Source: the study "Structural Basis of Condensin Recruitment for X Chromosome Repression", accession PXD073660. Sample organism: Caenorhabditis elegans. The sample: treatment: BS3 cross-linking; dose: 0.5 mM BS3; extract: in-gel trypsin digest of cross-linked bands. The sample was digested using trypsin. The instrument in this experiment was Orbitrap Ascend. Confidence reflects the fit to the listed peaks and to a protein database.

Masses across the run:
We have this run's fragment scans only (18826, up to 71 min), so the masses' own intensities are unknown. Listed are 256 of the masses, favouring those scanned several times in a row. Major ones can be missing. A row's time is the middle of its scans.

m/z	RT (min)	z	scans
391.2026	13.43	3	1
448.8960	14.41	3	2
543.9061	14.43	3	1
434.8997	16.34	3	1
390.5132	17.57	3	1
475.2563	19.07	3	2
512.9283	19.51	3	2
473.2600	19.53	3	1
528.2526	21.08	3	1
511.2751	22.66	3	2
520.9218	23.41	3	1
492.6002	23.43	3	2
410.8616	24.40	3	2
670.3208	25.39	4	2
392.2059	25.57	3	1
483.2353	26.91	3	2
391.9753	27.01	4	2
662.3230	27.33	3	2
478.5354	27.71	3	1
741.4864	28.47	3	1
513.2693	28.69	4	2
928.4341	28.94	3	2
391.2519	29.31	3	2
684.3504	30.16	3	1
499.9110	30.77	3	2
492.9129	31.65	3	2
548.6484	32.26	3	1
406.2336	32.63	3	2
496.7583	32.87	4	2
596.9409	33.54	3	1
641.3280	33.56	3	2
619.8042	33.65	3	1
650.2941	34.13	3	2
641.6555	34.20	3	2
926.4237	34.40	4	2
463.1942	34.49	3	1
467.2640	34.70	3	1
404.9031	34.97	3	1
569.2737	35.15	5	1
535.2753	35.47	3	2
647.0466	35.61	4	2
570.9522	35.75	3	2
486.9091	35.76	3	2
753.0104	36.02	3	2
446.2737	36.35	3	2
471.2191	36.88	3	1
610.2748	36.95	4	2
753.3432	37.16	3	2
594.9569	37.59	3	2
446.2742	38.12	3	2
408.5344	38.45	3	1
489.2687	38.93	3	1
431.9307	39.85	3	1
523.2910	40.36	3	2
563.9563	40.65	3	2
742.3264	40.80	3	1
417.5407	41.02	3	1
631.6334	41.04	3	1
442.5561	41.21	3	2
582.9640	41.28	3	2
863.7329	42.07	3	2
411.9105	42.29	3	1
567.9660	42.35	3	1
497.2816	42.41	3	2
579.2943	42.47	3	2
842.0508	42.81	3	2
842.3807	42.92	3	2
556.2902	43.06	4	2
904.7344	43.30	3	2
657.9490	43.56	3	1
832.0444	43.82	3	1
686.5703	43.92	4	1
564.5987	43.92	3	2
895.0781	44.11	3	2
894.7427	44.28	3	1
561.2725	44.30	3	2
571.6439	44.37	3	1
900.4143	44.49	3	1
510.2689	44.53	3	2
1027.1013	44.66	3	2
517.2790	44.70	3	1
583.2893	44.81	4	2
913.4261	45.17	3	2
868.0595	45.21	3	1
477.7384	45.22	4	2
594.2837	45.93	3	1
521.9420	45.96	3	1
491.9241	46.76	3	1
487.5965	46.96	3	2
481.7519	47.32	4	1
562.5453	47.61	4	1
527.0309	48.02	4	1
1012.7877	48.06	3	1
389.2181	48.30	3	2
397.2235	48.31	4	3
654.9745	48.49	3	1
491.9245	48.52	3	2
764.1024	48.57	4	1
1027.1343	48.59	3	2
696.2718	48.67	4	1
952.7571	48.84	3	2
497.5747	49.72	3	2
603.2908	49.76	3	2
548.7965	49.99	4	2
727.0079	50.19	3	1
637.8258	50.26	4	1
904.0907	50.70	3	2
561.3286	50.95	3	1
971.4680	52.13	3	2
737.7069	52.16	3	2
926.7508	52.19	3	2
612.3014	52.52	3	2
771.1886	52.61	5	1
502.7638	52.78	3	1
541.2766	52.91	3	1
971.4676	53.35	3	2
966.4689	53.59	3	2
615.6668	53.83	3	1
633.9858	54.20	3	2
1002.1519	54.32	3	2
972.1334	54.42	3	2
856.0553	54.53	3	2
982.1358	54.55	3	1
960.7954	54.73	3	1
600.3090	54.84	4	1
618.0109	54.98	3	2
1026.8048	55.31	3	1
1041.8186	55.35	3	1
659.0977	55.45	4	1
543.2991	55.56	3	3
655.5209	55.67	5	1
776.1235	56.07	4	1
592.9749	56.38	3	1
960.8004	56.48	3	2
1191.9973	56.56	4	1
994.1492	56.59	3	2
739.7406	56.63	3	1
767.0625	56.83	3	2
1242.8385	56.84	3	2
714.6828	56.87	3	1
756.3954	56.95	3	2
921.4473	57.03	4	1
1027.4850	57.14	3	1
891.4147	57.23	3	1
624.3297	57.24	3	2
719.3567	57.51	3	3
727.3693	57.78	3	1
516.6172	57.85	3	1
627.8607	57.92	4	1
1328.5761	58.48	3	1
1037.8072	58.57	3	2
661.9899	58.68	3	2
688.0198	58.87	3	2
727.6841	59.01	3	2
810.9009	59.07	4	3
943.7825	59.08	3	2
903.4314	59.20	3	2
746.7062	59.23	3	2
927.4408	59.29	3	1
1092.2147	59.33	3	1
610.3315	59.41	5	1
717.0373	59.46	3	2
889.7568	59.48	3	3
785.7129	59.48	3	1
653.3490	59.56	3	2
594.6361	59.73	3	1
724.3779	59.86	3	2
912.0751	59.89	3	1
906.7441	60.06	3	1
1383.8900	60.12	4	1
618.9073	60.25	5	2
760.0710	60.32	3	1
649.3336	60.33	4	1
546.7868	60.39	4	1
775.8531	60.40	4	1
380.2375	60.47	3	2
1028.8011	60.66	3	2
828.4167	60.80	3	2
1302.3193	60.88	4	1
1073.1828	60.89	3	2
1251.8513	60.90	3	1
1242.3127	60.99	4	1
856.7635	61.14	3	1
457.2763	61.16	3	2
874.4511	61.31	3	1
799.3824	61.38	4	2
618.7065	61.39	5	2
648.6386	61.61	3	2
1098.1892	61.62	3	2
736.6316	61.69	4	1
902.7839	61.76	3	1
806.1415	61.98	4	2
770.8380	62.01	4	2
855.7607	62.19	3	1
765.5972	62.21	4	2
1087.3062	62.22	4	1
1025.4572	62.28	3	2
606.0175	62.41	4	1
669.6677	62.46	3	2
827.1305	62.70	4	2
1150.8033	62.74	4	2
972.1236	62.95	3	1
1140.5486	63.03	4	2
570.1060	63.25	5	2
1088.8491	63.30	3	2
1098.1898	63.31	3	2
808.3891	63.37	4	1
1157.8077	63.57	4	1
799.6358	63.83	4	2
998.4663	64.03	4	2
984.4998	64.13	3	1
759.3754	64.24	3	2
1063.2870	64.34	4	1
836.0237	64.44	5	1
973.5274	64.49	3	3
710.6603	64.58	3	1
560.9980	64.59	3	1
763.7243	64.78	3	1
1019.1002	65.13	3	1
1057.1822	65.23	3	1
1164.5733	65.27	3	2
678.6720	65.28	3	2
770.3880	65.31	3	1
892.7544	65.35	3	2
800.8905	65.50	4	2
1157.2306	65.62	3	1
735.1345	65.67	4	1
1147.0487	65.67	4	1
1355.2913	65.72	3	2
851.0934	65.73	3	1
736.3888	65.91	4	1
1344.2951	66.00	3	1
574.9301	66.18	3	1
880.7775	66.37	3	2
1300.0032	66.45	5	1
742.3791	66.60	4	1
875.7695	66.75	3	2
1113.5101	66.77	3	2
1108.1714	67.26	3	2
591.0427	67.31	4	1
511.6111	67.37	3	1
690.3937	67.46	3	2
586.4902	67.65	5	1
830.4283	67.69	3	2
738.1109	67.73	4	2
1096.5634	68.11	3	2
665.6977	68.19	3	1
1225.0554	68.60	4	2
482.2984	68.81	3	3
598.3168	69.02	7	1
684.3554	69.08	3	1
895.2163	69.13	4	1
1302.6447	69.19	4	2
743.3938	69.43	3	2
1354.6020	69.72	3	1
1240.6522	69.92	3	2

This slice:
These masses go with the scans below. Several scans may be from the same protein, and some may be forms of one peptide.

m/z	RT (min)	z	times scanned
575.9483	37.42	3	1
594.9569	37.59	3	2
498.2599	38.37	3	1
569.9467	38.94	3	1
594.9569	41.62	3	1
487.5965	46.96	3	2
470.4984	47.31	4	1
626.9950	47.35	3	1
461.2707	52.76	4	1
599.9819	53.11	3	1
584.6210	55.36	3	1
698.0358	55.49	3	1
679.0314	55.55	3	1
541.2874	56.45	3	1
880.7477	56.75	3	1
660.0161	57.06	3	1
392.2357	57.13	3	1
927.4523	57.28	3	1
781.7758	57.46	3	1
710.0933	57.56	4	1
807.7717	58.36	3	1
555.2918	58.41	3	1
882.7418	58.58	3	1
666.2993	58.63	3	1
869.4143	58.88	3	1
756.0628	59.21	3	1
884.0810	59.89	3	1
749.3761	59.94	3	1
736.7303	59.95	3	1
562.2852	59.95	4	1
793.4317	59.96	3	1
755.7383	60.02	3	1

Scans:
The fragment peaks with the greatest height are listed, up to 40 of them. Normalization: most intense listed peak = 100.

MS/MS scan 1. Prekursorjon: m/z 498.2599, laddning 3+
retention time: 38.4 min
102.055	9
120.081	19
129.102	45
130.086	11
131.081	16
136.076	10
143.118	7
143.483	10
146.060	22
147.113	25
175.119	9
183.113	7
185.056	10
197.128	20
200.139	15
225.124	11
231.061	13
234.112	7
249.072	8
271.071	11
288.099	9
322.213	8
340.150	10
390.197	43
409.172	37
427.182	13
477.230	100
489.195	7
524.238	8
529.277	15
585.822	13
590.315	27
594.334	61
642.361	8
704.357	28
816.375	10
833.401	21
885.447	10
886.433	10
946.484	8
Proposed peptide: SW[+31.9898]KLIENLSGGEK
Match confidence: 90%
Could also be: none
From: Chromosome condensation protein dpy-27 (dpy-27, P48996)
Ions assigned: 102.055 [immonium E] | 129.102 [y(1)-H2O] | 130.086 [y(1)-NH3] | 147.113 [y(1)] | 288.099 [b(2)-H2O] | 390.197 [y(4)] | 477.230 [y(5)] | 529.277 [b(4)-H2O] | 585.822 [y(11)-NH3 2+] | 590.315 [y(6)] | 594.334 [y(11) 2+] | 642.361 [b(5)-H2O] | 704.357 [y(7)] | 816.375 [y(8)-NH3] | 833.401 [y(8)] | 885.447 [b(7)-H2O] | 886.433 [b(7)-NH3] | 946.484 [y(9)]

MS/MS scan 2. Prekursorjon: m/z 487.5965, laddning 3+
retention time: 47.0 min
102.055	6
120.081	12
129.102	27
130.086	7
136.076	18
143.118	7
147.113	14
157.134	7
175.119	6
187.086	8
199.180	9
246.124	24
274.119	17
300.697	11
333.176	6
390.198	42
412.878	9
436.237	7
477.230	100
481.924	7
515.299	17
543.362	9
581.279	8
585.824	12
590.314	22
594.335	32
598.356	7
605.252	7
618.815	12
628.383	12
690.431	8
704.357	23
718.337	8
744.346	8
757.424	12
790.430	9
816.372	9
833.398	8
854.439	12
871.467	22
Relative to scan 1, this peptide measures about 31.99 Da lighter. Shared peaks include that scan's y(1), y(4), y(5), y(6), y(7), y(8) and y(11) 2+.
Proposed peptide: SWKLIENLSGGEK
Match confidence: 99%
Could also be: none
From: Chromosome condensation protein dpy-27 (dpy-27, P48996)
Ions assigned: 102.055 [immonium E] | 129.102 [y(1)-H2O] | 130.086 [y(1)-NH3] | 147.113 [y(1)] | 187.086 [y(4)-NH3 2+] | 246.124 [a(2)] | 274.119 [b(2)] | 333.176 [y(3)] | 390.198 [y(4)] | 436.237 [b(7) 2+] | 477.230 [y(5)] | 481.924 [precursor-NH3 3+] | 515.299 [b(4)] | 585.824 [y(11)-NH3 2+] | 590.314 [y(6)] | 594.335 [y(11) 2+] | 628.383 [b(5)] | 704.357 [y(7)] | 757.424 [b(6)] | 816.372 [y(8)-NH3] | 833.398 [y(8)] | 854.439 [b(7)-NH3] | 871.467 [b(7)]

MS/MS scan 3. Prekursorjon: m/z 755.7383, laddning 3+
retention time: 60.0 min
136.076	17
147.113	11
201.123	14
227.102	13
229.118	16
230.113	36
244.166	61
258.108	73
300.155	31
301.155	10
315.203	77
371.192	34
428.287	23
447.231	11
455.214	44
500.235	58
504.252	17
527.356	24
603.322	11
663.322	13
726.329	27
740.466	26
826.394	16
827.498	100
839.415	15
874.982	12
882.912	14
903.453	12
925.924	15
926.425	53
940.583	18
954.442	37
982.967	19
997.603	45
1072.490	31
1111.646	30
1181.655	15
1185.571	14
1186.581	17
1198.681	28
Proposed peptide: [+57.0215]-AEIEPEIDLSNGLSNVVIAPK
Match confidence: 50%
Could also be: AE[+57.0215]IEPEIDLSNGLSNVVIAPK 20%
From: Chromosome condensation protein dpy-27 (dpy-27, P48996), if the peptide is right
Ions assigned under the best match: 147.113 [y(1)] | 201.123 [int(LS)] | 227.102 [int(EP)] | 229.118 [int(ID)] | 230.113 [a(2)] | 244.166 [y(2)] | 258.108 [b(2)] | 315.203 [y(3)] | 371.192 [b(3)] | 428.287 [y(4)] | 455.214 [int(PEID)] | 500.235 [b(4)] | 527.356 [y(5)] | 726.329 [b(6)] | 740.466 [y(7)] | 827.498 [y(8)] | 839.415 [b(7)] | 874.982 [y(17)-NH3 2+] | 940.583 [y(9)] | 954.442 [b(8)] | 997.603 [y(10)] | 1111.646 [y(11)] | 1181.655 [y(12)-NH3] | 1198.681 [y(12)]

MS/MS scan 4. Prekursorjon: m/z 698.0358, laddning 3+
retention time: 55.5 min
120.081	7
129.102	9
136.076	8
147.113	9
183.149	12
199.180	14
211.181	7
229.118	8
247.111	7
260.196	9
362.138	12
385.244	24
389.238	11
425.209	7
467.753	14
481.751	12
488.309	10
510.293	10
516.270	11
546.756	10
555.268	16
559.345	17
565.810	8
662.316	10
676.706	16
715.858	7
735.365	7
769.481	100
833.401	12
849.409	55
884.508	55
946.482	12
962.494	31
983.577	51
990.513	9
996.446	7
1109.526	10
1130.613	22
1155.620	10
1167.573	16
Proposed peptide: IDGK[+57.0215]TYNIM[+15.9949]VDPIAVEIK
Match confidence: 65%
Could also be: none
From: Chromosome condensation protein dpy-27 (dpy-27, P48996), if the peptide is right
Ions assigned: 129.102 [y(1)-H2O] | 136.076 [immonium Y] | 147.113 [y(1)] | 229.118 [b(2)] | 247.111 [int(M[+15.9949]V)] | 260.196 [y(2)] | 362.138 [int(M[+15.9949]VD)] | 385.244 [y(7) 2+] | 389.238 [y(3)] | 425.209 [b(7) 2+] | 481.751 [b(8) 2+] | 488.309 [y(4)] | 510.293 [int(PIAVE)] | 546.756 [b(9)-NH3 2+] | 555.268 [b(9) 2+] | 559.345 [y(5)] | 565.810 [y(10) 2+] | 662.316 [b(11) 2+] | 676.706 [precursor-CH4SO 3+] | 735.365 [b(6)] | 769.481 [y(7)] | 849.409 [b(7)] | 884.508 [y(8)] | 962.494 [b(8)] | 983.577 [y(9)] | 1109.526 [b(9)] | 1130.613 [y(10)]

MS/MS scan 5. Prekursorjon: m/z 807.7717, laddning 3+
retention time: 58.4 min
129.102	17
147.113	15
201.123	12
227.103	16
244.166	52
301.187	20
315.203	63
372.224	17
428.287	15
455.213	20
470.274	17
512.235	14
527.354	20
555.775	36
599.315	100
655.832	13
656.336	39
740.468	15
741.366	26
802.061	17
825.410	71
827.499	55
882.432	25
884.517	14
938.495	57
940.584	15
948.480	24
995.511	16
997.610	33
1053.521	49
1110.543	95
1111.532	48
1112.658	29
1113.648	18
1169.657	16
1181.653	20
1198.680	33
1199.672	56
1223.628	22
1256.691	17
Proposed peptide: RAEIEPEID[+57.0215]LSNGLSNVVIAPK
Match confidence: 60%
Could also be: RAEIEPE[+57.0215]IDLSNGLSNVVIAPK 5%; RAEIE[+57.0215]PEIDLSNGLSNVVIAPK 5%
From: Chromosome condensation protein dpy-27 (dpy-27, P48996), if the peptide is right
Ions assigned under the best match: 129.102 [y(1)-H2O] | 147.113 [y(1)] | 201.123 [int(LS)] | 227.103 [int(EP)] | 244.166 [y(2)] | 315.203 [y(3)] | 428.287 [y(4)] | 470.274 [b(4)] | 512.235 [int(PEID[+57.0215])] | 527.354 [y(5)] | 555.775 [b(9) 2+] | 599.315 [b(5)] | 655.832 [b(11) 2+] | 740.468 [y(7)] | 741.366 [b(13) 2+] | 825.410 [b(7)] | 827.499 [y(8)] | 938.495 [b(8)] | 940.584 [y(9)] | 997.610 [y(10)] | 1110.543 [b(9)] | 1181.653 [y(12)-NH3] | 1198.680 [y(12)] | 1223.628 [b(10)]

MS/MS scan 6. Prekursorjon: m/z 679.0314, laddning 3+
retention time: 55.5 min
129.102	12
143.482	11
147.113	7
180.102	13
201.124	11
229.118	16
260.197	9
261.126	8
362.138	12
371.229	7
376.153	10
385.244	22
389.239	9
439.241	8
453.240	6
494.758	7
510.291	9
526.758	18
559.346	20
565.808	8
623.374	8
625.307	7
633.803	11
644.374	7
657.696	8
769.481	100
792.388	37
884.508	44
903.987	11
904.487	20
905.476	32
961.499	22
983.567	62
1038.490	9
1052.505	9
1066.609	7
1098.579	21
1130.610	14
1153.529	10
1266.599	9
Proposed peptide: IDGKTYNIM[+15.9949]VDPIAVEIK
Match confidence: 99%
Could also be: none
From: Chromosome condensation protein dpy-27 (dpy-27, P48996)
Ions assigned: 129.102 [y(1)-H2O] | 147.113 [y(1)] | 201.124 [a(2)] | 229.118 [b(2)] | 260.197 [y(2)] | 261.126 [int(IM[+15.9949])] | 362.138 [int(M[+15.9949]VD)] | 371.229 [y(3)-H2O] | 385.244 [y(7) 2+] | 389.239 [y(3)] | 453.240 [b(8) 2+] | 510.291 [int(PIAVE)] | 526.758 [b(9) 2+] | 559.346 [y(5)] | 565.808 [y(10) 2+] | 623.374 [int(PIAVEI)] | 633.803 [b(11) 2+] | 657.696 [precursor-CH4SO 3+] | 769.481 [y(7)] | 792.388 [b(7)] | 884.508 [y(8)] | 903.987 [y(16) 2+] | 904.487 [y(16) 2+ isotope] | 905.476 [b(8)] | 961.499 [y(17) 2+] | 983.567 [y(9)] | 1052.505 [b(9)] | 1066.609 [y(10)-CH4SO] | 1130.610 [y(10)] | 1266.599 [b(11)]

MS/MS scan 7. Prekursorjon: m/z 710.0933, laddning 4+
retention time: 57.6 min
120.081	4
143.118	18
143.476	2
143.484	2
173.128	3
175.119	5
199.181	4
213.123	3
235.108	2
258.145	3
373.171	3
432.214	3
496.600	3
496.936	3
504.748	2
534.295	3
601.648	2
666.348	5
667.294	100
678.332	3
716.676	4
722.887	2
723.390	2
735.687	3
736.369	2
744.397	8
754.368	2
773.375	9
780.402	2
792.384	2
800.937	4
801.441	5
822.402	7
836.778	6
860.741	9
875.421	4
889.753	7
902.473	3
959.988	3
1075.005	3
Proposed peptide: [+57.0215]-LSDFGLDDDSDLPEFNRFPPATRR
Match confidence: 35%
Could also be: none
From: Chromosome condensation protein dpy-27 (dpy-27, P48996), if the peptide is right
Ions assigned: 120.081 [immonium F] | 143.118 [a(1)] | 175.119 [y(1)] | 258.145 [b(2)] | 373.171 [b(3)] | 496.600 [y(12) 3+] | 496.936 [y(12) 3+ isotope] | 534.295 [y(13) 3+] | 601.648 [y(15) 3+] | 678.332 [y(17) 3+] | 716.676 [y(18) 3+] | 744.397 [y(12) 2+] | 754.368 [y(19) 3+] | 773.375 [y(20) 3+] | 800.937 [y(13) 2+] | 801.441 [y(13) 2+ isotope] | 822.402 [y(21) 3+] | 860.741 [y(22) 3+] | 889.753 [y(23) 3+]

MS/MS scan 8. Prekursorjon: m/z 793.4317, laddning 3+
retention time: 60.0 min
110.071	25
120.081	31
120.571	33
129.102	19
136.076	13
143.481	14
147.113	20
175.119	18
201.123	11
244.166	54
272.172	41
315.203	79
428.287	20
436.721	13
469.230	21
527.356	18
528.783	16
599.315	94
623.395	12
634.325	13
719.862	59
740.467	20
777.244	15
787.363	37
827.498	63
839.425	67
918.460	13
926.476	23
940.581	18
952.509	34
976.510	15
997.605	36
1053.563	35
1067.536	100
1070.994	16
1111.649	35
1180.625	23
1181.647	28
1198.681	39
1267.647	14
Proposed peptide: RAEIEPE[+14.0157]IDLSNGLSNVVIAPK
Match confidence: 85%
Could also be: none
From: Chromosome condensation protein dpy-27 (dpy-27, P48996)
Ions assigned: 129.102 [y(1)-H2O] | 147.113 [y(1)] | 201.123 [int(LS)] | 244.166 [y(2)] | 315.203 [y(3)] | 428.287 [y(4)] | 469.230 [int(EIEP)] | 527.356 [y(5)] | 599.315 [b(5)] | 634.325 [b(11) 2+] | 719.862 [b(13) 2+] | 740.467 [y(7)] | 827.498 [y(8)] | 839.425 [b(7)] | 926.476 [b(17) 2+] | 940.581 [y(9)] | 952.509 [b(8)] | 997.605 [y(10)] | 1067.536 [b(9)] | 1111.649 [y(11)] | 1180.625 [b(10)] | 1181.647 [y(12)-NH3] | 1198.681 [y(12)] | 1267.647 [b(11)]

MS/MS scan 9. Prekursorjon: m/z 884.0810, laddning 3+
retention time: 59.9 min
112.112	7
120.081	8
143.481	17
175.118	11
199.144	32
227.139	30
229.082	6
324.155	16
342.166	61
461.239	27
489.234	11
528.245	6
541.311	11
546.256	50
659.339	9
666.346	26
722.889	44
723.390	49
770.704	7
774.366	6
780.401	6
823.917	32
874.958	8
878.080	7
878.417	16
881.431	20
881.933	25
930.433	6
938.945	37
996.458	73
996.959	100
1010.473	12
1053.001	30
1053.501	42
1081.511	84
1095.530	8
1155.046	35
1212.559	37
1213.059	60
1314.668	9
Proposed peptide: [+26.0157]-LSDFGLDDDSDLPEFNRFPPATR
Match confidence: 80%
Could also be: none
From: Chromosome condensation protein dpy-27 (dpy-27, P48996), if the peptide is right
Ions assigned: 112.112 [a(1)] | 120.081 [immonium F] | 175.118 [y(1)] | 199.144 [a(2)] | 227.139 [b(2)] | 324.155 [b(3)-H2O] | 342.166 [b(3)] | 461.239 [a(4)] | 489.234 [b(4)] | 528.245 [b(5)-H2O] | 541.311 [y(5)] | 546.256 [b(5)] | 659.339 [b(6)] | 666.346 [y(11) 2+] | 722.889 [y(12) 2+] | 723.390 [y(12) 2+ isotope] | 774.366 [b(7)] | 780.401 [y(13) 2+] | 823.917 [y(14) 2+] | 878.080 [precursor-H2O 3+] | 878.417 [precursor-NH3 3+] | 881.431 [y(15) 2+] | 881.933 [y(15) 2+ isotope] | 930.433 [y(16)-NH3 2+] | 938.945 [y(16) 2+] | 996.458 [y(17) 2+] | 996.959 [y(17) 2+ isotope] | 1053.001 [y(18) 2+] | 1053.501 [y(18) 2+ isotope] | 1081.511 [y(19) 2+] | 1155.046 [y(20) 2+] | 1212.559 [y(21) 2+] | 1213.059 [y(21) 2+ isotope] | 1314.668 [y(11)-NH3]

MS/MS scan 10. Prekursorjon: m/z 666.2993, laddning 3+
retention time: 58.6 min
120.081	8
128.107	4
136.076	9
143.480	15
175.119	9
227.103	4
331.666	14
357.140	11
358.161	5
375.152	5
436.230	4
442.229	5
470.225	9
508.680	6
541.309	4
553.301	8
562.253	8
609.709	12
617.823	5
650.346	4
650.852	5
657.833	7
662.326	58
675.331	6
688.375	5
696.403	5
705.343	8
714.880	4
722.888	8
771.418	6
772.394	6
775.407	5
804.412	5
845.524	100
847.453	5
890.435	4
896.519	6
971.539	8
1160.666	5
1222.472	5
Proposed peptide: [+42.0106]-LSDFGLDDDSDLPEFNR
Match confidence: 85%
Could also be: none
From: Chromosome condensation protein dpy-27 (dpy-27, P48996)
Ions assigned: 120.081 [immonium F] | 128.107 [a(1)] | 175.119 [y(1)] | 331.666 [y(5) 2+] | 358.161 [b(3)] | 436.230 [y(3)] | 562.253 [b(5)] | 662.326 [y(5)] | 675.331 [b(6)] | 775.407 [y(6)] | 890.435 [y(7)] | 1222.472 [b(11)]

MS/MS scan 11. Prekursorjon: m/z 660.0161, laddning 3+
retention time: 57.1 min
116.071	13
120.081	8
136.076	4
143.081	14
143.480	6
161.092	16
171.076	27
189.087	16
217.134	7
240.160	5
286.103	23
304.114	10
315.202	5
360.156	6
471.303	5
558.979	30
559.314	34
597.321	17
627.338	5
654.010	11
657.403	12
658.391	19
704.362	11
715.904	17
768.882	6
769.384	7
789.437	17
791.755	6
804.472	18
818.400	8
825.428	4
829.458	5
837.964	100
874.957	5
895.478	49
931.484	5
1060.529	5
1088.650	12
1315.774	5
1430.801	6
Proposed peptide: STDPFDGGIK[+27.9949]FSVRPAKK
Match confidence: 10%
Could also be: STDPFDGGIKFSVRPAK[+27.9949]K 10%; STDPFDGGIKFS[+27.9949]VRPAKK 10%; STDPFDGGIKFSVRPAKK[+27.9949] 5%
From: Chromosome condensation protein dpy-27 (dpy-27, P48996), if the peptide is right
Ions assigned under the best match: 120.081 [immonium F] | 161.092 [a(2)] | 171.076 [b(2)-H2O] | 189.087 [b(2)] | 286.103 [b(3)-H2O] | 304.114 [b(3)] | 360.156 [int(DPF)] | 558.979 [y(15) 3+] | 559.314 [y(15) 3+ isotope] | 597.321 [y(16) 3+] | 654.010 [precursor-H2O 3+] | 658.391 [y(12) 2+] | 715.904 [y(13) 2+] | 789.437 [y(14) 2+] | 829.458 [y(15)-NH3 2+] | 837.964 [y(15) 2+] | 895.478 [y(16) 2+] | 1088.650 [y(9)] | 1315.774 [y(12)] | 1430.801 [y(13)]

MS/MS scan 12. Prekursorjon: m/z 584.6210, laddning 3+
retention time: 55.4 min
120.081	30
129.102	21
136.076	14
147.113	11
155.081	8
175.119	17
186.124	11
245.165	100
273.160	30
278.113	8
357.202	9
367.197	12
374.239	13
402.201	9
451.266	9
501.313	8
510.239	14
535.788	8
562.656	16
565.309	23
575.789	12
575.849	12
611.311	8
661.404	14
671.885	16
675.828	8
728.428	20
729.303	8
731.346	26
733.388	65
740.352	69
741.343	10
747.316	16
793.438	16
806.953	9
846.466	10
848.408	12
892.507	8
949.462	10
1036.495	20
Proposed peptide: [+26.0157]-FVEEGKSTDPFDGGIK
Match confidence: 70%
Could also be: none
From: Chromosome condensation protein dpy-27 (dpy-27, P48996), if the peptide is right
Ions assigned: 120.081 [immonium F] | 129.102 [y(1)-H2O] | 147.113 [y(1)] | 186.124 [int(GK)] | 245.165 [a(2)] | 273.160 [b(2)] | 367.197 [y(7) 2+] | 374.239 [y(4)] | 402.201 [b(3)] | 510.239 [b(9) 2+] | 611.311 [y(12) 2+] | 675.828 [y(13) 2+] | 731.346 [y(14)-H2O 2+] | 733.388 [y(7)] | 740.352 [y(14) 2+] | 848.408 [y(8)] | 949.462 [y(9)] | 1036.495 [y(10)]

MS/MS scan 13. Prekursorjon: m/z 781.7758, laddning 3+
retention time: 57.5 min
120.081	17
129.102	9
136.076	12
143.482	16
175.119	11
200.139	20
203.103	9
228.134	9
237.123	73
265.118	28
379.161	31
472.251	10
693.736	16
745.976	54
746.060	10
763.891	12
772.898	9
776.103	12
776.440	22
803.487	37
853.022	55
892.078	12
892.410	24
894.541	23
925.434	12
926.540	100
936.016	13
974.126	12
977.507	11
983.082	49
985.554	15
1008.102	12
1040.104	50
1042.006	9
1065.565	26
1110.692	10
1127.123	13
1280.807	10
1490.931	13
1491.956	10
Proposed peptide: TYNIM[+15.9949]VDPIAVEIKNRPILK
Match confidence: 90%
Could also be: none
From: Chromosome condensation protein dpy-27 (dpy-27, P48996)
Ions assigned: 129.102 [y(1)-H2O] | 136.076 [immonium Y] | 200.139 [int(NI-CO)] | 228.134 [int(NI)] | 237.123 [a(2)] | 265.118 [b(2)] | 379.161 [b(3)] | 693.736 [y(18) 3+] | 745.976 [y(13) 2+] | 776.103 [precursor-NH3 3+] | 776.440 [precursor-NH3 3+ isotope] | 803.487 [y(14) 2+] | 853.022 [y(15) 2+] | 894.541 [y(16)-CH4SO 2+] | 926.540 [y(16) 2+] | 977.507 [b(17)-NH3 2+] | 983.082 [y(17) 2+] | 1008.102 [y(18)-CH4SO 2+] | 1040.104 [y(18) 2+] | 1110.692 [y(9)] | 1280.807 [y(11)] | 1490.931 [y(13)]

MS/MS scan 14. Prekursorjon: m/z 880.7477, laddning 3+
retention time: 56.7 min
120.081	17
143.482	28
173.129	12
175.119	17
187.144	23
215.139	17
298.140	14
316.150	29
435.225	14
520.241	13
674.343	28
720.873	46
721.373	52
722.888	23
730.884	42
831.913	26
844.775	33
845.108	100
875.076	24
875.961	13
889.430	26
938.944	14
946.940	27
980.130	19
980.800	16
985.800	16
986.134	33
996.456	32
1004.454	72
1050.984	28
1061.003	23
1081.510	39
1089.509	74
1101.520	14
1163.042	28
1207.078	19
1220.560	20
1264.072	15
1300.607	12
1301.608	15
Proposed peptide: LSDFGLDDDSDLPEFNRFP[+15.9949]PATR
Match confidence: 25%
Could also be: LSDFGLDDDSDLPEFNRFPP[+15.9949]ATR 25%; LSDFGLDDDSDLP[+15.9949]EFNRFPPATR 25%
From: Chromosome condensation protein dpy-27 (dpy-27, P48996), if the peptide is right
Ions assigned under the best match: 120.081 [immonium F] | 173.129 [a(2)] | 175.119 [y(1)] | 298.140 [b(3)-H2O] | 316.150 [b(3)] | 520.241 [b(5)] | 674.343 [y(11) 2+] | 730.884 [y(12) 2+] | 831.913 [y(14) 2+] | 875.076 [precursor-NH3 3+] | 889.430 [y(15) 2+] | 946.940 [y(16) 2+] | 1004.454 [y(17) 2+] | 1061.003 [y(18) 2+] | 1089.509 [y(19) 2+] | 1163.042 [y(20) 2+] | 1220.560 [y(21) 2+] | 1264.072 [y(22) 2+]

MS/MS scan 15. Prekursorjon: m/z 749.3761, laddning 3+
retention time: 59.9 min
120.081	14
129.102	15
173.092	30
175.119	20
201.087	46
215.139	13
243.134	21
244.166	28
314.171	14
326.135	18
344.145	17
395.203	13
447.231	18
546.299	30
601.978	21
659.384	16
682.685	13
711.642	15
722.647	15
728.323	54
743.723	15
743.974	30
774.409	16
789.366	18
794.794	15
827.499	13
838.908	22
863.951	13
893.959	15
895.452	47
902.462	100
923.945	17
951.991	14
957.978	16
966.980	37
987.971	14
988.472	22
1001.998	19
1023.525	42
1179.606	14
Proposed peptide: AEIEPEIDLSNGLSNVVIAPK + a calcium ion in place of two protons (+37.947 Da) (site open)
Match confidence: 40%
Could also be: none
From: Chromosome condensation protein dpy-27 (dpy-27, P48996), if the peptide is right
Ions assigned: 129.102 [y(1)-H2O] | 173.092 [a(2)] | 201.087 [b(2)] | 244.166 [y(2)] | 314.171 [b(3)] | 682.685 [y(19) 3+] | 827.499 [y(8)] | 902.462 [y(17) 2+] | 957.978 [y(18)-H2O 2+] | 966.980 [y(18) 2+] | 1023.525 [y(19) 2+]

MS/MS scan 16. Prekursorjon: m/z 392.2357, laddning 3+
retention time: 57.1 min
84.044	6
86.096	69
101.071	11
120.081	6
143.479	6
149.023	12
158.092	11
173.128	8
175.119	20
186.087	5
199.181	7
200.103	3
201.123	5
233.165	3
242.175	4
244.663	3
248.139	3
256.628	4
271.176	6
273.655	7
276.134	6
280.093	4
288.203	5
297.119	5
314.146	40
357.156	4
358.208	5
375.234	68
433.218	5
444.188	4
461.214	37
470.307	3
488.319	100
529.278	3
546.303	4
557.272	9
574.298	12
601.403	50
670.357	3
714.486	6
Proposed peptide: NAQFIIISLR
Match confidence: 99%
Could also be: none
From: Chromosome condensation protein dpy-27 (dpy-27, P48996) (or a close relative)
Ions assigned: 84.044 [immonium Q-NH3] | 86.096 [immonium L/I] | 101.071 [immonium Q] | 120.081 [immonium F] | 158.092 [a(2)] | 173.128 [int(IS-CO)] | 175.119 [y(1)] | 186.087 [b(2)] | 200.103 [int(AQ)] | 201.123 [int(IS)] | 244.663 [y(4) 2+] | 248.139 [int(QF-CO)] | 271.176 [y(2)-NH3] | 276.134 [int(QF)] | 288.203 [y(2)] | 297.119 [b(3)-NH3] | 314.146 [b(3)] | 358.208 [y(3)-NH3] | 375.234 [y(3)] | 433.218 [a(4)] | 444.188 [b(4)-NH3] | 461.214 [b(4)] | 470.307 [y(4)-H2O] | 488.319 [y(4)] | 546.303 [a(5)] | 557.272 [b(5)-NH3] | 574.298 [b(5)] | 601.403 [y(5)] | 670.357 [b(6)-NH3] | 714.486 [y(6)]

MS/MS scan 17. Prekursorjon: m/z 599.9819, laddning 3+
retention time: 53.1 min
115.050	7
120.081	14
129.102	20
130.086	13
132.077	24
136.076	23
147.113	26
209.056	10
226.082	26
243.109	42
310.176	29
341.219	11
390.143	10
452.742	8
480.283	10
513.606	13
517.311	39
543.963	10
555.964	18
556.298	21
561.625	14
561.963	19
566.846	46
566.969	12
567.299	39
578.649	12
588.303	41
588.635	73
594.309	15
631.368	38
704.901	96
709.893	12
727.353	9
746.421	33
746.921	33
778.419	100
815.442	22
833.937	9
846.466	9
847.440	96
Proposed peptide: NQM[+15.9949]FEVGNRLLGIYK
Match confidence: 99%
Could also be: none
From: Chromosome condensation protein dpy-27 (dpy-27, P48996)
Ions assigned: 120.081 [immonium F] | 129.102 [y(1)-H2O] | 130.086 [y(1)-NH3] | 136.076 [immonium Y] | 147.113 [y(1)] | 226.082 [b(2)-NH3] | 243.109 [b(2)] | 310.176 [y(2)] | 390.143 [b(3)] | 480.283 [y(4)] | 517.311 [y(9) 2+] | 566.846 [y(10) 2+] | 578.649 [precursor-CH4SO 3+] | 594.309 [precursor-NH3 3+] | 631.368 [y(11) 2+] | 704.901 [y(12) 2+] | 746.421 [y(13)-CH4SO 2+] | 746.921 [y(13)-CH4SO 2+ isotope] | 778.419 [y(13) 2+] | 833.937 [y(14)-NH3 2+]

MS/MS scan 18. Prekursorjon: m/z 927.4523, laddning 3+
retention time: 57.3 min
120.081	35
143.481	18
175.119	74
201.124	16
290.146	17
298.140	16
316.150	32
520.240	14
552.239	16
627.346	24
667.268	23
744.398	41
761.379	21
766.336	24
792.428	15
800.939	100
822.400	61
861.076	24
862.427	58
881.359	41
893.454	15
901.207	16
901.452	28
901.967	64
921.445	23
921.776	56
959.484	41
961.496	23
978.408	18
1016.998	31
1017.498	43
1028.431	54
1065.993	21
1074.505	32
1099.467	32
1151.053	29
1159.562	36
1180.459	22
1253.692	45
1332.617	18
Proposed peptide: LSDFGLDDDSDLPEFNRFPPATRR
Match confidence: 90%
Could also be: none
From: Chromosome condensation protein dpy-27 (dpy-27, P48996)
Ions assigned: 120.081 [immonium F] | 175.119 [y(1)] | 201.124 [b(2)] | 298.140 [b(3)-H2O] | 316.150 [b(3)] | 520.240 [b(5)] | 744.398 [y(12) 2+] | 792.428 [y(13)-NH3 2+] | 800.939 [y(13) 2+] | 822.400 [y(21) 3+] | 893.454 [y(15)-NH3 2+] | 901.967 [y(15) 2+] | 921.445 [precursor-H2O 3+] | 921.776 [precursor-NH3 3+] | 959.484 [y(16) 2+] | 978.408 [b(9)] | 1016.998 [y(17) 2+] | 1017.498 [y(17) 2+ isotope] | 1065.993 [y(18)-NH3 2+] | 1074.505 [y(18) 2+] | 1151.053 [y(20)-NH3 2+] | 1159.562 [y(20) 2+] | 1180.459 [b(11)]

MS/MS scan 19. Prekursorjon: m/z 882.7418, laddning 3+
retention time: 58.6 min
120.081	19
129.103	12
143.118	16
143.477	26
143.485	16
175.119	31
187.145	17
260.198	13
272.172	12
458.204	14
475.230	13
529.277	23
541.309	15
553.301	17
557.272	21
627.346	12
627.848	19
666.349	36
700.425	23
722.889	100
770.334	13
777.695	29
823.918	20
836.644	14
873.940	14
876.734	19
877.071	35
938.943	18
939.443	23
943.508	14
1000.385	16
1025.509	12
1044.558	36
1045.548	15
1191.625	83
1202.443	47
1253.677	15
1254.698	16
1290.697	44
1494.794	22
Proposed peptide: LSDFGLDDDSDLPEFNRFPPATR with a sodium ion in place of a proton (+21.982 Da) (unlocalised)
Match confidence: 40%
Could also be: none
From: Chromosome condensation protein dpy-27 (dpy-27, P48996), if the peptide is right
Ions assigned: 120.081 [immonium F] | 175.119 [y(1)] | 541.309 [y(5)] | 553.301 [y(9) 2+] | 666.349 [y(11) 2+] | 722.889 [y(12) 2+] | 770.334 [b(7)] | 823.918 [y(14) 2+] | 876.734 [precursor-H2O 3+] | 877.071 [precursor-NH3 3+] | 938.943 [y(16) 2+] | 939.443 [y(16) 2+ isotope] | 1000.385 [b(9)] | 1202.443 [b(11)]

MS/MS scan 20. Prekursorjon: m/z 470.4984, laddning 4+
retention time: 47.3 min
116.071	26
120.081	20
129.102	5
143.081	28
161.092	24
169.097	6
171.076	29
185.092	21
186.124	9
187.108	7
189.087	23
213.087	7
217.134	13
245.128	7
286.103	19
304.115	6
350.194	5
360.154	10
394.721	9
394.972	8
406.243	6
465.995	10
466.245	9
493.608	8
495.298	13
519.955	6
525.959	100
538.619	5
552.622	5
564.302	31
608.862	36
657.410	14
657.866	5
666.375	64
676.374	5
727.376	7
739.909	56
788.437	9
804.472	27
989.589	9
Proposed peptide: STDPFDGGIK[+57.0215]FSVRPAK
Match confidence: 90%
Could also be: none
From: Chromosome condensation protein dpy-27 (dpy-27, P48996)
Ions assigned: 120.081 [immonium F] | 129.102 [y(1)-H2O] | 161.092 [a(2)] | 169.097 [int(PA)] | 171.076 [b(2)-H2O] | 185.092 [int(DP-CO)] | 187.108 [int(SV)] | 189.087 [b(2)] | 213.087 [int(DP)] | 217.134 [int(PF-CO)] | 245.128 [int(PF)] | 286.103 [b(3)-H2O] | 304.115 [b(3)] | 360.154 [int(DPF)] | 394.721 [y(14) 4+] | 394.972 [y(14) 4+ isotope] | 406.243 [y(11) 3+] | 465.995 [precursor-H2O 4+] | 466.245 [precursor-NH3 4+] | 493.608 [y(13) 3+] | 495.298 [y(8) 2+] | 525.959 [y(14) 3+] | 564.302 [y(15) 3+] | 608.862 [y(11) 2+] | 657.410 [y(6)] | 657.866 [y(12)-NH3 2+] | 666.375 [y(12) 2+] | 739.909 [y(13) 2+] | 788.437 [y(14) 2+] | 804.472 [y(7)] | 989.589 [y(8)]

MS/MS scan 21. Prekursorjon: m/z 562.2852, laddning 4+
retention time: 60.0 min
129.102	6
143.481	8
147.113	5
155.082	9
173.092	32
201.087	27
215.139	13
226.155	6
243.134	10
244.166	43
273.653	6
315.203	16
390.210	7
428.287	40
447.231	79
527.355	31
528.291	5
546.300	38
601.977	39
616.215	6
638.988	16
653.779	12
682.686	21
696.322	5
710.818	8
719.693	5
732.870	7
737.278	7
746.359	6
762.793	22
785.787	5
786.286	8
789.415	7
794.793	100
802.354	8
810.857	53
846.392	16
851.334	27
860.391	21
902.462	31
Proposed peptide: AEIEPEIDLSNGLSNVVIAPK and a calcium ion in place of two protons (+37.947 Da), position not fixed by the fragments
Match confidence: 40%
Could also be: none
From: Chromosome condensation protein dpy-27 (dpy-27, P48996), if the peptide is right
Ions assigned: 129.102 [y(1)-H2O] | 147.113 [y(1)] | 173.092 [a(2)] | 201.087 [b(2)] | 226.155 [y(2)-H2O] | 244.166 [y(2)] | 315.203 [y(3)] | 428.287 [y(4)] | 527.355 [y(5)] | 732.870 [y(14) 2+] | 789.415 [y(15) 2+] | 902.462 [y(17) 2+]

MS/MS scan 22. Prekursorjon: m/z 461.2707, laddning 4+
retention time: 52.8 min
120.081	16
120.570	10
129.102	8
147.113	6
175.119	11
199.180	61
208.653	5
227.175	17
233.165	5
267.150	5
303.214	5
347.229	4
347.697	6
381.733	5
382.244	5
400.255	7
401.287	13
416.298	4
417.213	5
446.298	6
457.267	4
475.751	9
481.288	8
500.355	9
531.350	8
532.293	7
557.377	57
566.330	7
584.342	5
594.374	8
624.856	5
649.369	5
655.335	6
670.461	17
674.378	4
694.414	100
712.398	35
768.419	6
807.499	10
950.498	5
Proposed peptide: NRPILK[+57.0215]IFEEEIKR
Match confidence: 90%
Could also be: none
From: Chromosome condensation protein dpy-27 (dpy-27, P48996)
Ions assigned: 120.081 [immonium F] | 175.119 [y(1)] | 208.653 [y(3) 2+] | 303.214 [y(2)] | 381.733 [b(6)-NH3 2+] | 416.298 [y(3)] | 475.751 [y(7) 2+] | 481.288 [b(4)] | 532.293 [y(8) 2+] | 594.374 [b(5)] | 624.856 [y(9) 2+] | 649.369 [b(10) 2+] | 674.378 [y(5)] | 950.498 [y(7)]

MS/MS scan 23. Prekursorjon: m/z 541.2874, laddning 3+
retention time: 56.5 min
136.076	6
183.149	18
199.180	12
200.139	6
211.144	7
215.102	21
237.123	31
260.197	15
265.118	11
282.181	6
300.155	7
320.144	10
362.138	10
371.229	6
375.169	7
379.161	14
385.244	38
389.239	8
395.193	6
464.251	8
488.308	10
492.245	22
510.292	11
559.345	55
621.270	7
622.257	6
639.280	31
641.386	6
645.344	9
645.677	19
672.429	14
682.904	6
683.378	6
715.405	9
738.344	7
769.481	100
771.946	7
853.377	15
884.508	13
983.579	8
Compared with scan 6, this peptide measures about 413.23 Da lighter. Recurring here: scan 6's y(2), y(3), y(5), y(7), y(7) 2+, y(8) and y(9). Shifted by that mass: that scan's b(7) to 379.161 (b(3) here), b(8) to 492.245 (b(4) here), b(9) to 639.280 (b(5) here), b(11) to 853.377 (b(7) here).
Proposed peptide: TYNIM[+15.9949]VDPIAVEIK
Match confidence: 99%
Could also be: none
From: Chromosome condensation protein dpy-27 (dpy-27, P48996)
Ions assigned: 136.076 [immonium Y] | 183.149 [int(PI-CO)] | 211.144 [int(PI)] | 215.102 [int(VD)] | 237.123 [a(2)] | 260.197 [y(2)] | 265.118 [b(2)] | 282.181 [int(PIA)] | 300.155 [int(AVE)] | 362.138 [b(3)-NH3] | 371.229 [y(3)-H2O] | 375.169 [int(NIM[+15.9949])] | 379.161 [b(3)] | 385.244 [y(7) 2+] | 389.239 [y(3)] | 464.251 [a(4)] | 488.308 [y(4)] | 492.245 [b(4)] | 510.292 [int(PIAVE)] | 559.345 [y(5)] | 621.270 [b(5)-H2O] | 622.257 [b(5)-NH3] | 639.280 [b(5)] | 672.429 [y(6)] | 738.344 [b(6)] | 769.481 [y(7)] | 853.377 [b(7)] | 884.508 [y(8)] | 983.579 [y(9)]

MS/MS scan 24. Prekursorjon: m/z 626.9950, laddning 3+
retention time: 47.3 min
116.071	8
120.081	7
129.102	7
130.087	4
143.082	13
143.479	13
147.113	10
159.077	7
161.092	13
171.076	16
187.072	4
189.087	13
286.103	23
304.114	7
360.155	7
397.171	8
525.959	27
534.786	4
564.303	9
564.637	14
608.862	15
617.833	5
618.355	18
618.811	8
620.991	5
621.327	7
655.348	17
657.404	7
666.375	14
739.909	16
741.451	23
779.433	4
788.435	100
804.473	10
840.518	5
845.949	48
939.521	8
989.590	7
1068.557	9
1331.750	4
The same neutral mass as scan 20, at another charge and at about the same time. Recurring here: that scan's y(7), y(8), y(11) 2+, y(12) 2+, y(13) 2+, y(14) 2+, y(14) 3+ and y(15) 3+.
Proposed peptide: STDPFDGGIK[+57.0215]FSVRPAK
Match confidence: 90%
Could also be: none
From: Chromosome condensation protein dpy-27 (dpy-27, P48996)
Ions assigned: 120.081 [immonium F] | 129.102 [y(1)-H2O] | 130.087 [y(1)-NH3] | 147.113 [y(1)] | 161.092 [a(2)] | 171.076 [b(2)-H2O] | 189.087 [b(2)] | 286.103 [b(3)-H2O] | 304.114 [b(3)] | 360.155 [int(DPF)] | 525.959 [y(14) 3+] | 564.303 [y(15) 3+] | 564.637 [y(15) 3+ isotope] | 608.862 [y(11) 2+] | 620.991 [precursor-H2O 3+] | 621.327 [precursor-H2O 3+ isotope] | 657.404 [y(6)] | 666.375 [y(12) 2+] | 739.909 [y(13) 2+] | 779.433 [y(14)-H2O 2+] | 788.435 [y(14) 2+] | 804.473 [y(7)] | 845.949 [y(15) 2+] | 989.590 [y(8)] | 1331.750 [y(12)]

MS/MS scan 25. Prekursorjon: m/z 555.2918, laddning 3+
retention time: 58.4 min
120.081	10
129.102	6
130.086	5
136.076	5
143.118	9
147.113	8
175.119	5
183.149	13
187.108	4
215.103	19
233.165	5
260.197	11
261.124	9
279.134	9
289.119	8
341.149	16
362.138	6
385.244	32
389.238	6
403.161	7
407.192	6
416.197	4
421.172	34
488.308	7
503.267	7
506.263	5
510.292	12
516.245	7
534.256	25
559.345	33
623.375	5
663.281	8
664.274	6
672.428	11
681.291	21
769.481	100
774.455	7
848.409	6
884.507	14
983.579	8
Relative to scan 23, this peptide measures about 42.01 Da heavier. The peaks in common include scan 23's y(3), y(4), y(5), y(6), y(7), y(7) 2+, y(8) and y(9). Shifted by that mass: scan 23's b(3) to 421.172, b(4) to 534.256, b(5) to 681.291.
Proposed peptide: [+42.0106]-TYNIM[+15.9949]VDPIAVEIK
Match confidence: 85%
Could also be: none
From: Chromosome condensation protein dpy-27 (dpy-27, P48996)
Ions assigned: 129.102 [y(1)-H2O] | 130.086 [y(1)-NH3] | 136.076 [immonium Y] | 147.113 [y(1)] | 187.108 [int(VD-CO)] | 215.103 [int(VD)] | 260.197 [y(2)] | 261.124 [int(IM[+15.9949])] | 279.134 [a(2)] | 289.119 [b(2)-H2O] | 362.138 [int(M[+15.9949]VD)] | 385.244 [y(7) 2+] | 389.238 [y(3)] | 403.161 [b(3)-H2O] | 421.172 [b(3)] | 488.308 [y(4)] | 506.263 [a(4)] | 510.292 [int(PIAVE)] | 516.245 [b(4)-H2O] | 534.256 [b(4)] | 559.345 [y(5)] | 623.375 [int(PIAVEI)] | 663.281 [b(5)-H2O] | 672.428 [y(6)] | 681.291 [b(5)] | 769.481 [y(7)] | 884.507 [y(8)] | 983.579 [y(9)]

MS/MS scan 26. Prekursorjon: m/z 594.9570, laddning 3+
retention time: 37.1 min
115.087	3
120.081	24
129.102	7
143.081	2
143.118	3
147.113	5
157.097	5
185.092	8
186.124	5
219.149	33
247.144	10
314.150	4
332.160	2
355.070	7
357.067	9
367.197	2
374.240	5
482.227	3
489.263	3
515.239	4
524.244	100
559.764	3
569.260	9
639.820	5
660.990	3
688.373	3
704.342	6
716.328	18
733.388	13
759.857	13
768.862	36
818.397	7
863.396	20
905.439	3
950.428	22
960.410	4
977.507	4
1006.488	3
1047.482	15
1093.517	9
Proposed peptide: FVEEGKSTD[+57.0215]PFDGGIK
Match confidence: 90%
Could also be: none
From: Chromosome condensation protein dpy-27 (dpy-27, P48996)
Ions assigned: 120.081 [immonium F] | 129.102 [y(1)-H2O] | 147.113 [y(1)] | 219.149 [a(2)] | 247.144 [b(2)] | 367.197 [y(7) 2+] | 374.240 [y(4)] | 489.263 [y(5)] | 639.820 [y(12) 2+] | 704.342 [y(13) 2+] | 733.388 [y(7)] | 759.857 [y(14)-H2O 2+] | 768.862 [y(14) 2+] | 818.397 [y(15) 2+] | 905.439 [y(8)] | 1006.488 [y(9)] | 1093.517 [y(10)]

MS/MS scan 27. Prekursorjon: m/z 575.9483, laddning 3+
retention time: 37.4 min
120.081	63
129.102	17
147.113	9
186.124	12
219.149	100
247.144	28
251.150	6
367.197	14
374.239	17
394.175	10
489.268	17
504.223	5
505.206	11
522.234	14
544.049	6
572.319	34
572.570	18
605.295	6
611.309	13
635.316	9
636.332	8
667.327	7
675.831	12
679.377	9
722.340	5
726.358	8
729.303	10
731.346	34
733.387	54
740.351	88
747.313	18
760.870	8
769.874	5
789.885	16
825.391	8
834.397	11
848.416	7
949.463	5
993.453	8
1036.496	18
Against scan 26, the neutral mass is about 57.03 Da lighter. Recurring here: scan 26's b(2), y(1), y(4), y(5), y(7) and y(7) 2+. Shifted by that mass, divided by the ion's charge: that scan's y(8) to 848.416, y(9) to 949.463, y(10) to 1036.496, y(12) 2+ to 611.309, y(13) 2+ to 675.831.
Proposed peptide: FVEEGKSTDPFDGGIK
Match confidence: 99%
Could also be: none
From: Chromosome condensation protein dpy-27 (dpy-27, P48996)
Ions assigned: 120.081 [immonium F] | 129.102 [y(1)-H2O] | 147.113 [y(1)] | 186.124 [int(GK)] | 219.149 [a(2)] | 247.144 [b(2)] | 367.197 [y(7) 2+] | 374.239 [y(4)] | 489.268 [y(5)] | 611.309 [y(12) 2+] | 636.332 [y(6)] | 675.831 [y(13) 2+] | 731.346 [y(14)-H2O 2+] | 733.387 [y(7)] | 740.351 [y(14) 2+] | 789.885 [y(15) 2+] | 848.416 [y(8)] | 949.463 [y(9)] | 993.453 [b(9)] | 1036.496 [y(10)]

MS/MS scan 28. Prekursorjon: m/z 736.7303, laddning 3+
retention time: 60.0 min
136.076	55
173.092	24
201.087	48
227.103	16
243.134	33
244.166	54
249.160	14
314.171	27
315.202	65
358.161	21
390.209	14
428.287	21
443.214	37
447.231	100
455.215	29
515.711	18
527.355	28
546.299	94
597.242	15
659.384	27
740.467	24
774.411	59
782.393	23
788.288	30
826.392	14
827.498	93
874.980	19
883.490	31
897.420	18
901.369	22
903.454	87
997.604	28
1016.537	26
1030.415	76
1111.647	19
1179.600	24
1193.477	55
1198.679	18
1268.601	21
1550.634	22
Compared with scan 8, this peptide measures about 170.10 Da lighter. Recurring here: scan 8's y(3), y(4), y(5), y(7), y(8), y(10), y(11) and y(12). Moved by the same mass: that scan's b(8) to 782.393 (b(7) here), b(9) to 897.420 (b(8) here).
Proposed peptide: AEIEPEIDLSNGLSNVVIAPK
Match confidence: 99%
Could also be: none
From: Chromosome condensation protein dpy-27 (dpy-27, P48996)
Ions assigned: 173.092 [a(2)] | 201.087 [b(2)] | 227.103 [int(EP)] | 243.134 [int(EI)] | 244.166 [y(2)] | 314.171 [b(3)] | 315.202 [y(3)] | 358.161 [int(EID)] | 428.287 [y(4)] | 443.214 [b(4)] | 455.215 [int(PEID)] | 527.355 [y(5)] | 740.467 [y(7)] | 782.393 [b(7)] | 827.498 [y(8)] | 874.980 [y(17)-NH3 2+] | 883.490 [y(17) 2+] | 897.420 [b(8)] | 997.604 [y(10)] | 1111.647 [y(11)] | 1198.679 [y(12)] | 1268.601 [b(12)]
Probably co-isolated: NPNEEGM[+15.9949]LEYIEDIVGTNR, 3+, precursor 737.01. Ions: 390.209 [y(3)] | 447.231 [y(4)] | 546.299 [y(5)] | 659.384 [y(6)] | 774.411 [y(7)] | 788.288 [b(7)] | 901.369 [b(8)] | 903.454 [y(8)] | 1016.537 [y(9)] | 1030.415 [b(9)] | 1179.600 [y(10)] | 1193.477 [b(10)] | 1550.634 [b(13)]

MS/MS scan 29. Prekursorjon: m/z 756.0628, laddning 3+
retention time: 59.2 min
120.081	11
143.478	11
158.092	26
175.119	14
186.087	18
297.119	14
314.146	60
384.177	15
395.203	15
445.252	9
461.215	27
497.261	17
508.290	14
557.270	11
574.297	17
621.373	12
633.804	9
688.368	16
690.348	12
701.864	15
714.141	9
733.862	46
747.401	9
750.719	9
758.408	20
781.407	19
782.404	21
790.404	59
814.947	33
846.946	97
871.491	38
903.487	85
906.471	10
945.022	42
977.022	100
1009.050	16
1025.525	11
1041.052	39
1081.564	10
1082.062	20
Against scan 16, this peptide measures about 1091.48 Da heavier. The peaks in common include scan 16's b(2), b(3), b(4), b(5) and y(1). Moved by the same mass, divided by the ion's charge: that scan's y(4) 2+ to 790.404 (y(13) 2+ here).
Proposed peptide: NAQFIIISLRNQM[+15.9949]FEVGNR
Match confidence: 99%
Could also be: none
From: Chromosome condensation protein dpy-27 (dpy-27, P48996)
Ions assigned: 120.081 [immonium F] | 158.092 [a(2)] | 175.119 [y(1)] | 186.087 [b(2)] | 297.119 [b(3)-NH3] | 314.146 [b(3)] | 445.252 [y(4)] | 461.215 [b(4)] | 557.270 [b(5)-NH3] | 574.297 [b(5)] | 633.804 [y(10) 2+] | 690.348 [y(11) 2+] | 701.864 [y(12)-CH4SO 2+] | 733.862 [y(12) 2+] | 758.408 [y(13)-CH4SO 2+] | 790.404 [y(13) 2+] | 846.946 [b(14) 2+] | 871.491 [y(15)-CH4SO 2+] | 903.487 [y(15) 2+] | 945.022 [y(16)-CH4SO 2+] | 977.022 [y(16) 2+] | 1009.050 [y(17)-CH4SO 2+] | 1041.052 [y(17) 2+]

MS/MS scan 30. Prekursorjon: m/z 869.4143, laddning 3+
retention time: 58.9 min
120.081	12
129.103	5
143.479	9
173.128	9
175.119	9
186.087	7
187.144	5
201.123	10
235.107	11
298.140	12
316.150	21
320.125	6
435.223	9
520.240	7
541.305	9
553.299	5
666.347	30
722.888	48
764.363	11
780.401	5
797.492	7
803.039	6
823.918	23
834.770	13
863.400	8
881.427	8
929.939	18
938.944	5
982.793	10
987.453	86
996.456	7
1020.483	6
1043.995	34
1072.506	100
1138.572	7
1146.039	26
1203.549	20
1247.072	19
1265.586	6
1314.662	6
Proposed peptide: unknown

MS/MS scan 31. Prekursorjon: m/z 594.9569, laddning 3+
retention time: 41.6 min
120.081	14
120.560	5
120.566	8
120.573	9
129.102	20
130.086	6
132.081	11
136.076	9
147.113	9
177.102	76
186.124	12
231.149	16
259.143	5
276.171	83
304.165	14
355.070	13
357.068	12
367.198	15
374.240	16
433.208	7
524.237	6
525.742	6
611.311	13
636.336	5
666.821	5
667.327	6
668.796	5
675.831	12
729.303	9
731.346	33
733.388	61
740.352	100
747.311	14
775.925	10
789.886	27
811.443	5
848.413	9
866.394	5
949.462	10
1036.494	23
Same precursor as scan 26, but 5 min later. A modification may sit on another residue here, which would move the fragments between the two sites. Shared peaks include scan 26's y(1), y(4), y(7) and y(7) 2+.
Proposed peptide: [+57.0215]-FVEEGKSTDPFDGGIK
Match confidence: 80%
Could also be: none
From: Chromosome condensation protein dpy-27 (dpy-27, P48996), if the peptide is right
Ions assigned: 120.081 [immonium F] | 129.102 [y(1)-H2O] | 130.086 [y(1)-NH3] | 147.113 [y(1)] | 177.102 [a(1)] | 186.124 [int(GK)] | 276.171 [a(2)] | 304.165 [b(2)] | 367.198 [y(7) 2+] | 374.240 [y(4)] | 433.208 [b(3)] | 525.742 [b(9) 2+] | 611.311 [y(12) 2+] | 636.336 [y(6)] | 666.821 [y(13)-H2O 2+] | 667.327 [y(13)-H2O 2+ isotope] | 675.831 [y(13) 2+] | 731.346 [y(14)-H2O 2+] | 733.388 [y(7)] | 740.352 [y(14) 2+] | 789.886 [y(15) 2+] | 848.413 [y(8)] | 949.462 [y(9)] | 1036.494 [y(10)]

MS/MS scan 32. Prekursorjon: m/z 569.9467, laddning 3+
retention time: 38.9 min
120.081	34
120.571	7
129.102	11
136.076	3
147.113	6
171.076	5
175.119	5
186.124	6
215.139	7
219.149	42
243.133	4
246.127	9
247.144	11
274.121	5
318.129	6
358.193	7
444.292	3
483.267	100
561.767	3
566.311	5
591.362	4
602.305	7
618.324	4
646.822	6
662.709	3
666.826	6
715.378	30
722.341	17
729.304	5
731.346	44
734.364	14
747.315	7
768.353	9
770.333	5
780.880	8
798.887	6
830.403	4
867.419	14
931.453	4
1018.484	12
Relative to scan 27, the neutral mass is about 18.00 Da lighter. Recurring here: scan 27's b(2) and y(1). Moved by the same mass, divided by the ion's charge: that scan's y(6) to 618.324, y(7) to 715.378, y(7) 2+ to 358.193, y(8) to 830.403, y(9) to 931.453.
Proposed peptide: FVEEGKSTDPFD[-18.0106]GGIK
Match confidence: 85%
Could also be: none
From: Chromosome condensation protein dpy-27 (dpy-27, P48996)
Ions assigned: 120.081 [immonium F] | 129.102 [y(1)-H2O] | 147.113 [y(1)] | 186.124 [int(GK)] | 219.149 [a(2)] | 247.144 [b(2)] | 358.193 [y(7) 2+] | 602.305 [y(12) 2+] | 618.324 [y(6)] | 666.826 [y(13) 2+] | 715.378 [y(7)] | 722.341 [y(14)-H2O 2+] | 731.346 [y(14) 2+] | 780.880 [y(15) 2+] | 830.403 [y(8)] | 931.453 [y(9)] | 1018.484 [y(10)]

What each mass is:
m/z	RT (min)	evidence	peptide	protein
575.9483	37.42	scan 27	FVEEGKSTDPFDGGIK	dpy-27
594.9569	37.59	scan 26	FVEEGKSTD[+57.0215]PFDGGIK	dpy-27
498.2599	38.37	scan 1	SW[+31.9898]KLIENLSGGEK	dpy-27
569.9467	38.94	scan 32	FVEEGKSTDPFD[-18.0106]GGIK	dpy-27
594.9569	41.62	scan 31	[+57.0215]-FVEEGKSTDPFDGGIK (uncertain)	dpy-27, if the peptide is right
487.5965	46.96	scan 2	SWKLIENLSGGEK	dpy-27
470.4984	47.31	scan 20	STDPFDGGIK[+57.0215]FSVRPAK	dpy-27
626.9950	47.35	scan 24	STDPFDGGIK[+57.0215]FSVRPAK	dpy-27
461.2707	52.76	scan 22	NRPILK[+57.0215]IFEEEIKR	dpy-27
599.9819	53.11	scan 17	NQM[+15.9949]FEVGNRLLGIYK	dpy-27
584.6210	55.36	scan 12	[+26.0157]-FVEEGKSTDPFDGGIK (uncertain)	dpy-27, if the peptide is right
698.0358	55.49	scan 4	IDGK[+57.0215]TYNIM[+15.9949]VDPIAVEIK (uncertain)	dpy-27, if the peptide is right
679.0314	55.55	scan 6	IDGKTYNIM[+15.9949]VDPIAVEIK	dpy-27
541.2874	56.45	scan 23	TYNIM[+15.9949]VDPIAVEIK	dpy-27
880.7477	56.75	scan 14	LSDFGLDDDSDLPEFNRFP[+15.9949]PATR (only a guess)	dpy-27, if the peptide is right
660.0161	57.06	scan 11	STDPFDGGIK[+27.9949]FSVRPAKK (only a guess)	dpy-27, if the peptide is right
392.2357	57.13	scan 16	NAQFIIISLR	dpy-27 (or a close relative)
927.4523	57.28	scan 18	LSDFGLDDDSDLPEFNRFPPATRR	dpy-27
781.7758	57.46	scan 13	TYNIM[+15.9949]VDPIAVEIKNRPILK	dpy-27
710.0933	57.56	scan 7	[+57.0215]-LSDFGLDDDSDLPEFNRFPPATRR (only a guess)	dpy-27, if the peptide is right
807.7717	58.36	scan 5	RAEIEPEID[+57.0215]LSNGLSNVVIAPK (uncertain)	dpy-27, if the peptide is right
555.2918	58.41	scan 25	[+42.0106]-TYNIM[+15.9949]VDPIAVEIK	dpy-27
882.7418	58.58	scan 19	LSDFGLDDDSDLPEFNRFPPATR, carrying a sodium ion in place of a proton (+21.982 Da) at an undetermined site (only a guess)	dpy-27, if the peptide is right
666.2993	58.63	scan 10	[+42.0106]-LSDFGLDDDSDLPEFNR	dpy-27
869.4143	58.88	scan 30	unknown	-
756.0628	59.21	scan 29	NAQFIIISLRNQM[+15.9949]FEVGNR	dpy-27
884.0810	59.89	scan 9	[+26.0157]-LSDFGLDDDSDLPEFNRFPPATR (uncertain)	dpy-27, if the peptide is right
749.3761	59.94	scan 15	AEIEPEIDLSNGLSNVVIAPK, carrying a calcium ion in place of two protons (+37.947 Da) at an undetermined site (only a guess)	dpy-27, if the peptide is right
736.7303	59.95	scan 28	AEIEPEIDLSNGLSNVVIAPK	dpy-27
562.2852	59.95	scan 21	AEIEPEIDLSNGLSNVVIAPK, carrying a calcium ion in place of two protons (+37.947 Da) at an undetermined site (only a guess)	dpy-27, if the peptide is right
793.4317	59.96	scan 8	RAEIEPE[+14.0157]IDLSNGLSNVVIAPK	dpy-27
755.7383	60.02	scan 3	[+57.0215]-AEIEPEIDLSNGLSNVVIAPK (uncertain)	dpy-27, if the peptide is right

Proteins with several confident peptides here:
- Scans 1, 2, 6, 8, 10, 13, 16, 17, 18, 20, 22, 23, 24, 25, 26, 27, 28, 29 and 32: 14 peptides of Chromosome condensation protein dpy-27 (dpy-27, P48996). These scans cover residues 1214-1236, 1238-1250, 1299-1355, 1361-1382 and 1393-1416 of its 1469 residues. 1 of the peptides could also come from a close relative. Scans 3, 4, 5, 7, 9, 11, 12, 14, 15, 19, 21 and 31 may belong here too.